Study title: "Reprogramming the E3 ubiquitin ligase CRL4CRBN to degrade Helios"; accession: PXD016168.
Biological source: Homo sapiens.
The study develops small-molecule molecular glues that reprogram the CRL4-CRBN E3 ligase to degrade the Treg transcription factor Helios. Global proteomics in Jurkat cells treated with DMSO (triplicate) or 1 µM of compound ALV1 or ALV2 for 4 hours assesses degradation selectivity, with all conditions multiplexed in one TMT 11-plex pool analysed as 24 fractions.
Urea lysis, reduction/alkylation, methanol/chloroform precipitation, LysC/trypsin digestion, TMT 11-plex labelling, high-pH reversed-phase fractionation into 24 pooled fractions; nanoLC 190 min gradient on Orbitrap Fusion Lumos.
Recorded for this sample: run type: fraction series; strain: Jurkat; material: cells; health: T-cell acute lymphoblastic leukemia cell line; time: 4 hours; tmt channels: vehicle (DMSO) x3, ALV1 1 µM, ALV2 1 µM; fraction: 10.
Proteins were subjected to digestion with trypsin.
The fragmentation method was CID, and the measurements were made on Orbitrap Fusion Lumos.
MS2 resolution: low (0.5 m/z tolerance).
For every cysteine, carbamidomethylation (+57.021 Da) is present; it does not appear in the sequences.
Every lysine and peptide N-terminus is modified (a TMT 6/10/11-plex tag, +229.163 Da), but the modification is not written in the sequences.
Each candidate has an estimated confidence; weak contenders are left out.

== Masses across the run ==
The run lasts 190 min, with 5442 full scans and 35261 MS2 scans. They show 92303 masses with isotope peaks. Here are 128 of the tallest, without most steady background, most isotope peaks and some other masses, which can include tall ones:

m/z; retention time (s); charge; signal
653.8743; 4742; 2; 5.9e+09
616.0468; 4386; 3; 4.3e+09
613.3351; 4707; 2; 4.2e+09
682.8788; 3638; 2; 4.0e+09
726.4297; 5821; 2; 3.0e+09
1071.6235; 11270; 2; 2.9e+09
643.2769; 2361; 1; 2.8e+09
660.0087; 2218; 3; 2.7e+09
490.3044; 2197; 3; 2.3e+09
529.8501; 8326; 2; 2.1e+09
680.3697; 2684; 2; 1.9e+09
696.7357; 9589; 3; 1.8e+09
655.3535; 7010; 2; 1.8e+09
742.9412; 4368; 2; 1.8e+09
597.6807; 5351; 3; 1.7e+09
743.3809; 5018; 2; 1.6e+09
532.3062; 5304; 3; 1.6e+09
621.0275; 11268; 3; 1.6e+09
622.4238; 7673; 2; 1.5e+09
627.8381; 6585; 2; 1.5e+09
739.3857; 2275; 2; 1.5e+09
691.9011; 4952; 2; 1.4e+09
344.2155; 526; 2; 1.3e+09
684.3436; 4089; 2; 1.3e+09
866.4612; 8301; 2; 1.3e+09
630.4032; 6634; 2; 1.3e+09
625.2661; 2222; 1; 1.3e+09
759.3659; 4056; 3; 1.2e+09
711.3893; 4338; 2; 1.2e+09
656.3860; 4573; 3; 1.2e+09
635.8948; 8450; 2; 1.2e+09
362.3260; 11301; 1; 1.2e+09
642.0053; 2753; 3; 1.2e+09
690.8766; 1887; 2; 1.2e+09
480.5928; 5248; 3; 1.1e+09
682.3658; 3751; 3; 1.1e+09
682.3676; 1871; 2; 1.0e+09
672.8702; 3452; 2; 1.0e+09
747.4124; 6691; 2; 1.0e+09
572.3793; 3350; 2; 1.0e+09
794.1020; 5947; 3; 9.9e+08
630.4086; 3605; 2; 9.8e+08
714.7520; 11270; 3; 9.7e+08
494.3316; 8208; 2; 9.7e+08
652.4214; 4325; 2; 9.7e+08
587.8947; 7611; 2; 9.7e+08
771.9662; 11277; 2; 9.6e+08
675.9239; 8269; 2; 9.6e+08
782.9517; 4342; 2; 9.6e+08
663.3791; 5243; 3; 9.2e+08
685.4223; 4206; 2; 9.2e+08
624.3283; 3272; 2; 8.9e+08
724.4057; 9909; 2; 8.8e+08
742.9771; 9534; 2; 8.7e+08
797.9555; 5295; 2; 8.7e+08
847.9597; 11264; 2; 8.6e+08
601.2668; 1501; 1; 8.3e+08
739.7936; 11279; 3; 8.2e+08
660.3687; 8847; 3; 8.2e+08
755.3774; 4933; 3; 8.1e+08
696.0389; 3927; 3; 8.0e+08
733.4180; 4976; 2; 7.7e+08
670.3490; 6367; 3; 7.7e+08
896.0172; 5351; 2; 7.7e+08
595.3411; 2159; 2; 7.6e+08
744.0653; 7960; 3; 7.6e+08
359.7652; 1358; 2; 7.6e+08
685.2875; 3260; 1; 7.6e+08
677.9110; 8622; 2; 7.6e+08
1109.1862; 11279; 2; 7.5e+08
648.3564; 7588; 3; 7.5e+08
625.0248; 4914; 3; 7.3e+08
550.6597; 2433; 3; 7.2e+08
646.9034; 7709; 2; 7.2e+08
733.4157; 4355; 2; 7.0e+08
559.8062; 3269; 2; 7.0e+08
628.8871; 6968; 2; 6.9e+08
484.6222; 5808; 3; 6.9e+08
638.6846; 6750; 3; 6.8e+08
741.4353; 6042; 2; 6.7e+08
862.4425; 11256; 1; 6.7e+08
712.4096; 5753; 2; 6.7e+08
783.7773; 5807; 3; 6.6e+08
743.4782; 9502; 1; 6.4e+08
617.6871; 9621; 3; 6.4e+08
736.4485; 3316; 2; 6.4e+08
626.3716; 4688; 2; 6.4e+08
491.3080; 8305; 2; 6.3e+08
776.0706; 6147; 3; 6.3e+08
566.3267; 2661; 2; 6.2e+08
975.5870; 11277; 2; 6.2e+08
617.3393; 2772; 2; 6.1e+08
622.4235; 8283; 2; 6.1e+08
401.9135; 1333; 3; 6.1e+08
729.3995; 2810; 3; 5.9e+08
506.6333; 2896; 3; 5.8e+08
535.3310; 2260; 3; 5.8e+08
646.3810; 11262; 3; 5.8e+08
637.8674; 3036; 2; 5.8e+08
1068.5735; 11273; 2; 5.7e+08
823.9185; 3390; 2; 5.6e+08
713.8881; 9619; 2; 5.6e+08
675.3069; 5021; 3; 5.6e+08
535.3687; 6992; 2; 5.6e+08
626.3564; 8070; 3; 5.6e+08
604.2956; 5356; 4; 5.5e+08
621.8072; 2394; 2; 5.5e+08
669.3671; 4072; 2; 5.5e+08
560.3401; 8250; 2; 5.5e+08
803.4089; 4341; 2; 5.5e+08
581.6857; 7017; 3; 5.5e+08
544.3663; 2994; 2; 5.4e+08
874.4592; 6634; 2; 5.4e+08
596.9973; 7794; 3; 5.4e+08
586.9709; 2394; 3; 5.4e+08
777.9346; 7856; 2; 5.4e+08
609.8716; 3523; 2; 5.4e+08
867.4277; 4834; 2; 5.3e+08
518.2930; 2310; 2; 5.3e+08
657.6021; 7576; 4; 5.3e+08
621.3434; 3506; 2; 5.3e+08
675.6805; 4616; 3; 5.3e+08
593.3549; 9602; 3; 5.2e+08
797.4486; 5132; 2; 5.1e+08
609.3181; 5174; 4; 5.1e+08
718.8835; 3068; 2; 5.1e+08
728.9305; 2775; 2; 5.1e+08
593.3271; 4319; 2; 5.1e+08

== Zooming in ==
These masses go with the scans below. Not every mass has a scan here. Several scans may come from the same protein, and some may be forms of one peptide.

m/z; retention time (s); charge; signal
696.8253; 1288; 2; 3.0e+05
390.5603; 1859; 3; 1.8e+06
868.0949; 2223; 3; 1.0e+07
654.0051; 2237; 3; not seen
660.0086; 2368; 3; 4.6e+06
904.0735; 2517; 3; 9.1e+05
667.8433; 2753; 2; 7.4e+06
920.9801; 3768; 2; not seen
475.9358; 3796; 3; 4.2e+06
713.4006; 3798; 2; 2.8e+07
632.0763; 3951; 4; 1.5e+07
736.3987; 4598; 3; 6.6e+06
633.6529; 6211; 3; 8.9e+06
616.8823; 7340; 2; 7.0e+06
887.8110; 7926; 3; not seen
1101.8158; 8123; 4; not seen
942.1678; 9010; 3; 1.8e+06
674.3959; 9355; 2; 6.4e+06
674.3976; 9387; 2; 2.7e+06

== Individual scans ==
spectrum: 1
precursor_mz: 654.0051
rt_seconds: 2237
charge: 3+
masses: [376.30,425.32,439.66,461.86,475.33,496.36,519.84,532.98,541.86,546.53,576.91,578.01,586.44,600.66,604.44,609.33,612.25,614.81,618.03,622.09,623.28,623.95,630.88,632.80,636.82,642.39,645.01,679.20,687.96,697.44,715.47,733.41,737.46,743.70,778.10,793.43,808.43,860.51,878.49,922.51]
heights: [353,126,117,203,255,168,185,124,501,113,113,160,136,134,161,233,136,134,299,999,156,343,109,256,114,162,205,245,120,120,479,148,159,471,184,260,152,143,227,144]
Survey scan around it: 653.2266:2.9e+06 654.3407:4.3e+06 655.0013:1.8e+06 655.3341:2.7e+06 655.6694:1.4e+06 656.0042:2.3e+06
Rank 1: HELQANCYEE[Dehydrated]VK
Certainty: 50%
Runners-up: HELQANCYE[Dehydrated]EVK, probability 40%
Source protein: Cofilin-1 (CFL1, P23528)
Peaks accounted for under the best match:
y1	376.30
b6++	461.86
y2	475.33
b2	496.36
y6++	519.84
b7++	541.86
y7++	576.91
y3	586.44
b3	609.33
y8++	612.25
b9++	687.96
y4-H2O	697.44
y4	715.47
b4	737.46
b10++	743.70
b5	808.43
y5-H2O	860.51
y5	878.49
b6	922.51

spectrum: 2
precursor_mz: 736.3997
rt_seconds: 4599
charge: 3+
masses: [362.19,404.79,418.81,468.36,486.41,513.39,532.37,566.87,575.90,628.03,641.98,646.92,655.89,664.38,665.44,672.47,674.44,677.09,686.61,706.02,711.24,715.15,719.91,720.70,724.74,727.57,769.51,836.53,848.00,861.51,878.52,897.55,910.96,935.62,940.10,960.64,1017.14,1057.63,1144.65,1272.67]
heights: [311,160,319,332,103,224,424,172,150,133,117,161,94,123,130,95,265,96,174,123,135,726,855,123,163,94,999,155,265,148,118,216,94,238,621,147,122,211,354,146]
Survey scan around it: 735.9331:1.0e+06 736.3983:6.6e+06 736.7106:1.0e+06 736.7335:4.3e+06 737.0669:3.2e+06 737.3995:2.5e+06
Rank 1: QIHDIVQSCQPGEVVIR
Certainty: 99%
Source protein: HMG domain-containing protein 3 (HMGXB3, Q12766)
Peaks accounted for:
b4++	362.19
b5++	418.81
y4-H2O or b6++	468.36
y4	486.41
b7++	532.37
b8-H2O++	566.87
b8++	575.90
y11-H2O++	628.03
b9-H2O++	646.92
b9++	655.89
y6	672.47
y12++	686.61
b10++	719.91
y7	769.51
b5	836.53
b13++	861.51
y8	897.55
b14++	910.96
b6	935.62
b15++	960.64
b16++	1017.14
y9	1057.63
y10	1144.65
y11	1272.67

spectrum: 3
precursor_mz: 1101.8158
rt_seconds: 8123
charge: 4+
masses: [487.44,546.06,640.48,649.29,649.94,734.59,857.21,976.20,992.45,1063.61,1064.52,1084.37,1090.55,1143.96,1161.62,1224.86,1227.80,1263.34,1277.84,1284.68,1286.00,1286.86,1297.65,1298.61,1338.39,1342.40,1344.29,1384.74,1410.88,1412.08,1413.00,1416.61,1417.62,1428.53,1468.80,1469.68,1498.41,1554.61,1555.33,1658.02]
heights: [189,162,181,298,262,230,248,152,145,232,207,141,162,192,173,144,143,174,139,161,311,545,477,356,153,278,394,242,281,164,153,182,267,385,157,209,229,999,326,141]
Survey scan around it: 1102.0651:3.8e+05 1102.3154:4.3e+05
Rank 1: TGGMEGGTAVATSSLTADNDFKPVGIGLPHSENNQDK as its M+1 isotope
Certainty: 60%
Runners-up: TGGMEGGTAVATSSLTADN[Deamidated]DFKPVGIGLPHSENNQDK, probability 15%; TGGMEGGTAVATSSLTADNDFKPVGIGLPHSENN[Deamidated]QDK, probability 5%
Source protein: YLP motif-containing protein 1 (YLPM1, P49750), if the peptide is right
Peaks accounted for under the best match:
b10++	546.06
y9++	649.29
y11++	734.59
b19++	976.20
y7	1063.61
b10	1090.55
b11	1161.62
y19++	1284.68
b22++	1286.00
y9	1297.65
y9 isotope	1298.61
y10	1410.88
b26++	1468.80

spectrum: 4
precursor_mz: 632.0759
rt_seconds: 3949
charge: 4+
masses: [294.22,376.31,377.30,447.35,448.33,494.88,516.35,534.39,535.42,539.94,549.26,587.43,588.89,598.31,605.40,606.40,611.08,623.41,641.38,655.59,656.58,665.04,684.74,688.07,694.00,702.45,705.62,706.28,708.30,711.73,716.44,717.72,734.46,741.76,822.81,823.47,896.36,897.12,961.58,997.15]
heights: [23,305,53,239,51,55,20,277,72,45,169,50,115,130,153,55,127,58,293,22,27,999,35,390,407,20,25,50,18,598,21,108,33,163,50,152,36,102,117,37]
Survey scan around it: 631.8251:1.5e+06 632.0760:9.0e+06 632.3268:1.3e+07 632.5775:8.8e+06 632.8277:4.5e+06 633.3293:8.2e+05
Rank 1: SEASAFGASHHVAYFEASAK
Certainty: 99%
Source protein: Ras-related protein R-Ras (RRAS, P10301)
Peaks accounted for:
y1	376.31
y1 isotope	377.30
y2	447.35
y2 isotope	448.33
y3	534.39
y3 isotope	535.42
b14+++	549.26
y4-H2O	587.43
b15+++	598.31
y4	605.40
y4 isotope	606.40
b16+++ or y16+++	641.38
b11++	656.58
b17+++	665.04
b18+++ or y18+++	694.00
y5-H2O	716.44
b19+++	717.72
y5	734.46
b13++	741.76

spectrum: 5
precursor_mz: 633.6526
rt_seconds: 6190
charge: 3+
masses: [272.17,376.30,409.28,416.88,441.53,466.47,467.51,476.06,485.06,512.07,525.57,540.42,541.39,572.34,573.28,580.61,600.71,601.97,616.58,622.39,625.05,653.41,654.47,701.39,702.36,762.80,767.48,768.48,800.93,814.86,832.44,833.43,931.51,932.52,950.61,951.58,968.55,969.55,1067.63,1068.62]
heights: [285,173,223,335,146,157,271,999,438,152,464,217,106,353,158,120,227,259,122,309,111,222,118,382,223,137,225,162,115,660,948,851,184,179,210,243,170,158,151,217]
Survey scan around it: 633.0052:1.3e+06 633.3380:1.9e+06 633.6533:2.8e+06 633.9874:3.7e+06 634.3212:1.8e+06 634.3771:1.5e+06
Rank 1: FYLNNSVMEYHPR
Certainty: 99%
Source protein: Cyclin-H (CCNH, P51946)
Peaks accounted for:
y2	272.17
y3	409.28
y6++	416.88
y7++	466.47
b6-H2O++	476.06
b6++	485.06
b7-H2O++	525.57
b2	540.42
y4	572.34
y4 isotope	573.28
b3	653.41
b3 isotope	654.47
y5	701.39
y5 isotope	702.36
b4	767.48
b11++	814.86
y6	832.44
y7	931.51
b6	968.55
b7	1067.63

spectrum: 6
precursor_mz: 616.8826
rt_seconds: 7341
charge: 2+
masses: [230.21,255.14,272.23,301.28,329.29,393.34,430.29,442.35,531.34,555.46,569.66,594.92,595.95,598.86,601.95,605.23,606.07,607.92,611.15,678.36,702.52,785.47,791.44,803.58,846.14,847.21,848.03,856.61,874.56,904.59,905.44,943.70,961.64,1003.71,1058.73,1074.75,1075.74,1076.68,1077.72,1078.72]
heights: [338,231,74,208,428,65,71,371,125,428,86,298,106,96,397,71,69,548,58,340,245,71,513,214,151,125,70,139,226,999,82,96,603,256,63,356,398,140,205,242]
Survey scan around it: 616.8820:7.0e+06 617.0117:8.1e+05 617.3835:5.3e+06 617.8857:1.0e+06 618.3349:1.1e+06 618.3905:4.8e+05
Rank 1: VLLFTASPR
Certainty: 99%
Source protein: Ankyrin repeat- and BTB/POZ domain-containing protein 3 (ABTB3, A6QL63)
Peaks accounted for:
y2-NH3	255.14
y2	272.23
a1	301.28
b1	329.29
y4	430.29
b2	442.35
y5	531.34
b3	555.46
p-H2O++	607.92
y6	678.36
b4	702.52
b5-H2O	785.47
y7	791.44
b5	803.58
b6-H2O	856.61
b6	874.56
y8	904.59
y8 isotope	905.44
b7-H2O	943.70
b7	961.64
b8	1058.73

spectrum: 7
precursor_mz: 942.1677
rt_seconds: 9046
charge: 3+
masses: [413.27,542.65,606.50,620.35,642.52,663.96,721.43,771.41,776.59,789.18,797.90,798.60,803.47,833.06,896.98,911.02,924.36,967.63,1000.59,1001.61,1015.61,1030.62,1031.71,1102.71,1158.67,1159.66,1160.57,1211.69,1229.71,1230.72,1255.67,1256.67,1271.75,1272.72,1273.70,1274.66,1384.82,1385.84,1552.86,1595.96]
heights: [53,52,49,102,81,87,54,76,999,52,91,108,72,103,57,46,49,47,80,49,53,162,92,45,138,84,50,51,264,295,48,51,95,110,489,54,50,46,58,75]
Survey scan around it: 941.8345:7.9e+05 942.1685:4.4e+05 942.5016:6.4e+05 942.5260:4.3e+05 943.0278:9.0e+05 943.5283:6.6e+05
Rank 1: LEGIENDTQPILLQSCTGLVTHR as its M+1 isotope
Certainty: 90%
Source protein: Supervillin (SVIL, O95425)
Peaks accounted for:
y3	413.27
b4	642.52
b10++	663.96
b5	771.41
b12++	776.59
y14-H2O++	789.18
y14++	797.90
b7	1000.59
b7 isotope	1001.61
y9	1030.62
y9 isotope	1031.71
y10	1158.67
y10 isotope	1159.66
b9-H2O	1211.69
b9	1229.71
b21++	1256.67
y11	1271.75
y12	1384.82
y12 isotope	1385.84
b12	1552.86

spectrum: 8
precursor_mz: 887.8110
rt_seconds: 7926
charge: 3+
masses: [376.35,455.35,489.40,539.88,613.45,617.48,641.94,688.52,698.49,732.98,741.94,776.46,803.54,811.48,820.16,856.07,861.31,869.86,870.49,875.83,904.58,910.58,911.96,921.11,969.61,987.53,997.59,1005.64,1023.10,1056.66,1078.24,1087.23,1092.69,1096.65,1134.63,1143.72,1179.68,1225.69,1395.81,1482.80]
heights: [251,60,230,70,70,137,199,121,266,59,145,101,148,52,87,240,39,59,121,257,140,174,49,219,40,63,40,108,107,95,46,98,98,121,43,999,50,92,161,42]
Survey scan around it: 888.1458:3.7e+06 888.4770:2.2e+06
Rank 1: PQPCVVSVEGLSSSTTDAQLK
Certainty: 99%
Source protein: RNA-binding protein 33 (RBM33, Q96EV2)
Peaks accounted for:
y1	376.35
b2	455.35
y2	489.40
b9++	613.45
y3	617.48
b10++	641.94
y4	688.52
b11++	698.49
b12-H2O++	732.98
b12++	741.94
b13-H2O++	776.46
y5	803.54
b5	811.48
b14-H2O++	820.16
b15-H2O++	870.49
y6	904.58
b6	910.58
b16-H2O++	921.11
a7	969.61
b7	997.59
y7	1005.64
b18++	1023.10
b19-H2O++	1078.24
b19++	1087.23
y8	1092.69
b8	1096.65
b20-H2O++	1134.63
b20++	1143.72
y9	1179.68
b9	1225.69
b11	1395.81
b12	1482.80

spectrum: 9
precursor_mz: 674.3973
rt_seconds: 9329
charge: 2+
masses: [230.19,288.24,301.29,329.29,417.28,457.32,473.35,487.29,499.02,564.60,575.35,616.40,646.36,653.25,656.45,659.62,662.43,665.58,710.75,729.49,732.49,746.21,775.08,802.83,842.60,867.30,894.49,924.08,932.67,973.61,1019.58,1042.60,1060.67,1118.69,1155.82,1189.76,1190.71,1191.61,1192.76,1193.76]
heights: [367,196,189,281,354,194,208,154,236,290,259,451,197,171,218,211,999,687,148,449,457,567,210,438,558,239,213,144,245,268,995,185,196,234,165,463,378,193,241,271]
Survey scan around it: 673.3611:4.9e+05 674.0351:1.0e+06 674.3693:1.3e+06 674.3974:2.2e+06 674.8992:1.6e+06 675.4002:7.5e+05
Rank 1: VSAELLMSIR
Certainty: 99%
Source protein: PAX-interacting protein 1 (PAXIP1, Q6ZW49)
Peaks accounted for:
y2	288.24
a1	301.29
b1	329.29
b3	487.29
b4	616.40
p-H2O++	665.58
b5	729.49
y6	732.49
b6	842.60
y8	932.67
b7	973.61
y9	1019.58
b8-H2O	1042.60
b8	1060.67

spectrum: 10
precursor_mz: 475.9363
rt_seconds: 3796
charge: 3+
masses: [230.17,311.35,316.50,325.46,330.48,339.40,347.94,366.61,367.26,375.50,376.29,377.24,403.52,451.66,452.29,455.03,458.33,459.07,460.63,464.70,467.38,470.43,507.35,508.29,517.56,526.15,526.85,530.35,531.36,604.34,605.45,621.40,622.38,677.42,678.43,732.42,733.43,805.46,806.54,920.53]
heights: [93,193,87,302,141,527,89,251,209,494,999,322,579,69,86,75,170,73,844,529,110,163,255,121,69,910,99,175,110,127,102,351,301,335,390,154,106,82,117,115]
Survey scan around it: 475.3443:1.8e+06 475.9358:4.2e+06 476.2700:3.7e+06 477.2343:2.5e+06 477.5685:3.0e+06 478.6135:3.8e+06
Rank 1: VNSFQNMK
Certainty: 99%
Source protein: YLP motif-containing protein 1 (YLPM1, P49750)
Peaks accounted for:
y3++	311.35
b4++	339.40
y4++	375.50
y1	376.29
y1 isotope	377.24
b5++	403.52
b6++	460.63
y2	507.35
b7++	526.15
b3	530.35
y3-NH3	604.34
y3	621.40
b4	677.42
y4-NH3	732.42
b5	805.46

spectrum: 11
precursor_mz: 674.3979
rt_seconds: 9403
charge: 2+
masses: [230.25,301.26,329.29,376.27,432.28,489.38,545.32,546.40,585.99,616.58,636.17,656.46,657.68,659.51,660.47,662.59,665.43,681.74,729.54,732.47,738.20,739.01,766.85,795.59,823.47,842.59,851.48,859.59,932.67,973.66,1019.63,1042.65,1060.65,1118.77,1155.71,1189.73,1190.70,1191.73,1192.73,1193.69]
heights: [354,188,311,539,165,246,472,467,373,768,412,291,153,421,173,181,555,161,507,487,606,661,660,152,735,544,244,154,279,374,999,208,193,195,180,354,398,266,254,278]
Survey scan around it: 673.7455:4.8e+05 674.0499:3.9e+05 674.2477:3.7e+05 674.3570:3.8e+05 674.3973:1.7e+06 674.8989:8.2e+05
Same precursor as scan 9. Shared peaks include that scan's b4, b5, b6, b7, b8, y6, y8 and y9.
Rank 1: VSAELLMSIR
Certainty: 99%
Source protein: PAX-interacting protein 1 (PAXIP1, Q6ZW49)
Peaks accounted for:
a1 or y5-H2O++	301.26
b1	329.29
y4-NH3	489.38
b4	616.58
p-H2O++	665.43
b5	729.54
y6	732.47
b6	842.59
y8	932.67
b7	973.66
y9	1019.63
b8-H2O	1042.65
b8	1060.65
b9-H2O	1155.71

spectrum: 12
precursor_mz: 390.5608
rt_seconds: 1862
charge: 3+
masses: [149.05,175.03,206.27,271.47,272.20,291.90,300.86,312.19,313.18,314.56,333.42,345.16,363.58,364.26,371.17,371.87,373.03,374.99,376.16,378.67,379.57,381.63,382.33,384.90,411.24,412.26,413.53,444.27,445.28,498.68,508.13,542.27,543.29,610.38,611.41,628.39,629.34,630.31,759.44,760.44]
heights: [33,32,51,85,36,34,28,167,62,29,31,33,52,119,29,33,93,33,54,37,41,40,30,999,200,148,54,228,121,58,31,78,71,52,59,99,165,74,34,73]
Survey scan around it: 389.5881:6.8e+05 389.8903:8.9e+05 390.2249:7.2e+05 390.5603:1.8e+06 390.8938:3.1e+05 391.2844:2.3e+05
Rank 1: TLPSMVHR
Certainty: 99%
Source protein: ADP-ribosylation factor GTPase-activating protein 1 (ARFGAP1, Q8N6T3)
Peaks accounted for:
y1	175.03
y4++ or b3++	271.47
y2	312.19
p-H2O+++	384.90
y3	411.24
b2	444.27
y4	542.27
b4-H2O	610.38
b4	628.39
y5	629.34
y5 isotope	630.31
b5	759.44

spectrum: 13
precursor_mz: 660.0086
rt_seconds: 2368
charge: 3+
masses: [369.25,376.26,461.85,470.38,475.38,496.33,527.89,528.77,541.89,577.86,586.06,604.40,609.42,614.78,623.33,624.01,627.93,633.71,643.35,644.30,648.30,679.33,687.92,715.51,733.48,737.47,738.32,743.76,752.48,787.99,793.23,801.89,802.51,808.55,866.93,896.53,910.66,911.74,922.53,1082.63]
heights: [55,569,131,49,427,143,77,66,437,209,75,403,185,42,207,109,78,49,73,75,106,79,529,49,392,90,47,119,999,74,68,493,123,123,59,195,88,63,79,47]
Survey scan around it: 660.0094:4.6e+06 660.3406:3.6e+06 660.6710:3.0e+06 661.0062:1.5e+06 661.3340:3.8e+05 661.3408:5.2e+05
Rank 1: HELQANCYEEVK
Certainty: 99%
Source protein: Cofilin-1 (CFL1, P23528)
Peaks accounted for:
b4++	369.25
y1	376.26
b6++	461.85
y2	475.38
b2	496.33
b7++	541.89
y7++	586.06
y3	604.40
b3	609.42
b8++	623.33
b9++	687.92
y4-H2O	715.51
y4	733.48
b4	737.47
b4 isotope	738.32
b10++	752.48
b11++	801.89
b5	808.55
y5	896.53
b6	922.53
b7	1082.63

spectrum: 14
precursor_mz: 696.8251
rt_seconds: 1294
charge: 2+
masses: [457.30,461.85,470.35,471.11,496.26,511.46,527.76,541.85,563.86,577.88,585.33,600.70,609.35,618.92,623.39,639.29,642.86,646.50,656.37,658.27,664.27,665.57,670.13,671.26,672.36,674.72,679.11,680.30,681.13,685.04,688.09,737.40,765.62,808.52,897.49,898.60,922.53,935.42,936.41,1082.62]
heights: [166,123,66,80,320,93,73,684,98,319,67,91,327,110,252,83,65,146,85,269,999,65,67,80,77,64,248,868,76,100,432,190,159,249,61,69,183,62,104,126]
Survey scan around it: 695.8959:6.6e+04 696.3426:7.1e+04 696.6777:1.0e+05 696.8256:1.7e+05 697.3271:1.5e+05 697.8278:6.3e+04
Relative to scan 13, the neutral mass is about 585.37 Da lighter. Recurring here: that scan's b3, b4, b5, b6, b6++, b7, b7++ and b8++.
Rank 1: HELQANCYE
Certainty: 99%
Source protein: Cofilin-1 (CFL1, P23528)
Peaks accounted for:
b6++	461.85
y3	471.11
b2	496.26
b7++	541.85
y4	585.33
b3	609.35
b8++	623.39
y5-NH3	639.29
y5	656.37
p-H2O++	688.09
b4	737.40
b5	808.52
y7	897.49
b6	922.53
b7	1082.62

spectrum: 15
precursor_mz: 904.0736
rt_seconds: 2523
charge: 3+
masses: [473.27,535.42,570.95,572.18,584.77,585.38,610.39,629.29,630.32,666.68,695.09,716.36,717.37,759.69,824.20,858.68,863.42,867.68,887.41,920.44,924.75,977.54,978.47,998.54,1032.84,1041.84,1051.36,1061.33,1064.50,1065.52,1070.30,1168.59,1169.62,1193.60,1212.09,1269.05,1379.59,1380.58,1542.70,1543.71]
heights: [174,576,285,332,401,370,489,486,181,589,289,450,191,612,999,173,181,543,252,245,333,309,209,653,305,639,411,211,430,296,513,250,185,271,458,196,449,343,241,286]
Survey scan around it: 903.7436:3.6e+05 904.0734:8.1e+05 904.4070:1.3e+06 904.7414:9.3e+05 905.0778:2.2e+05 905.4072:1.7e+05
Rank 1: QDHPSSMGVYGQ[Deamidated]ESGGFSGPGENR
Certainty: 95%
Source protein: RNA-binding protein EWS (EWSR1, Q01844)
Peaks accounted for:
b2	473.27
b8++	535.42
y5	572.18
b9++	584.77
b3	610.39
y6	629.29
y6 isotope	630.32
b10++	666.68
b11++	695.09
y7	716.36
y7 isotope	717.37
b12++	759.69
b13++	824.20
b14-H2O++	858.68
y8	863.42
b14++	867.68
y9	920.44
b16++	924.75
y10	977.54
y10 isotope	978.47
b18++	1041.84
y21++	1051.36
b19-H2O++ or b19-NH3++	1061.33
y11	1064.50
y11 isotope	1065.52
b19++	1070.30
b9	1168.59
b9 isotope	1169.62
y12	1193.60
b23++	1269.05
y14	1379.59
y14 isotope	1380.58
y15	1542.70
y15 isotope	1543.71

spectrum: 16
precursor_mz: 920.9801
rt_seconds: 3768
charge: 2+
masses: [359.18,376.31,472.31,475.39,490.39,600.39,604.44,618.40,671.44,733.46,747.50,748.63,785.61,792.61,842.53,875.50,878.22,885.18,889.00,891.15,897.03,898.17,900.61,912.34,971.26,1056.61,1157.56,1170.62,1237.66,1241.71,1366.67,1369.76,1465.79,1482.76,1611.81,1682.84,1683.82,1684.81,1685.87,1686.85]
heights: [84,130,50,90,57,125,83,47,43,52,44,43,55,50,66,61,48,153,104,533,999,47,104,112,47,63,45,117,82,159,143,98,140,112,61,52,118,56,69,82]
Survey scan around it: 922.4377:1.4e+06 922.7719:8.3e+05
Relative to scan 13, the neutral mass is about 137.06 Da lighter. The peaks in common include that scan's y1, y2, y3 and y4. Shifted by that mass: that scan's b2 to 359.18 (b1 here), b3 to 472.31 (b2 here), b4 to 600.39 (b3 here), b5 to 671.44 (b4 here), b6 to 785.61 (b5 here).
Rank 1: ELQANCYEEVK
Certainty: 99%
Source protein: Cofilin-1 (CFL1, P23528)
Peaks accounted for:
b1	359.18
y1	376.31
b2	472.31
y2	475.39
b3	600.39
y3	604.44
b4	671.44
y4	733.46
b5	785.61
p-H2O++	912.34
y6	1056.61
y7	1170.62
b8	1237.66
y8	1241.71
b9	1366.67
y9	1369.76
b10 or y10-NH3	1465.79
y10	1482.76

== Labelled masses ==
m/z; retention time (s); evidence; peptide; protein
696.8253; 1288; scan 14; HELQANCYE; CFL1
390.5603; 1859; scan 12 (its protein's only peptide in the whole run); TLPSMVHR; ARFGAP1 (rests on one peptide)
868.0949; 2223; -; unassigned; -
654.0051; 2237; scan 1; HELQANCYEE[Dehydrated]VK (site uncertain); CFL1
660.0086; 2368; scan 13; HELQANCYEEVK; CFL1
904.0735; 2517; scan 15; QDHPSSMGVYGQ[Deamidated]ESGGFSGPGENR; EWSR1
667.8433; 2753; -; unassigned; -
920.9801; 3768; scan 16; ELQANCYEEVK; CFL1
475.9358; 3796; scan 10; VNSFQNMK; YLPM1
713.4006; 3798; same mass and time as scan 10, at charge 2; VNSFQNMK; YLPM1
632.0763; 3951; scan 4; SEASAFGASHHVAYFEASAK; RRAS
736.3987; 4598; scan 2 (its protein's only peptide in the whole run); QIHDIVQSCQPGEVVIR; HMGXB3 (rests on one peptide)
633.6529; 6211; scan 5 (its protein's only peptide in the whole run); FYLNNSVMEYHPR; CCNH (rests on one peptide)
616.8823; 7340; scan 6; VLLFTASPR; ABTB3
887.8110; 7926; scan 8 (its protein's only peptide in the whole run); PQPCVVSVEGLSSSTTDAQLK; RBM33 (rests on one peptide)
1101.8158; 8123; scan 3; TGGMEGGTAVATSSLTADNDFKPVGIGLPHSENNQDK as its M+1 isotope (uncertain); YLPM1, if the peptide is right
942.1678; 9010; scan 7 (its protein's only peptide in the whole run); LEGIENDTQPILLQSCTGLVTHR as its M+1 isotope; SVIL (rests on one peptide)
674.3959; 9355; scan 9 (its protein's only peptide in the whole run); VSAELLMSIR; PAXIP1 (rests on one peptide)
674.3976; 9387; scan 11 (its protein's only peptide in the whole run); VSAELLMSIR; PAXIP1 (rests on one peptide)

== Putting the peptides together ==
- Scans 1, 13, 14 and 16: 3 peptides of Cofilin-1 (CFL1, P23528). These scans cover residues 133-144 of its 166 residues.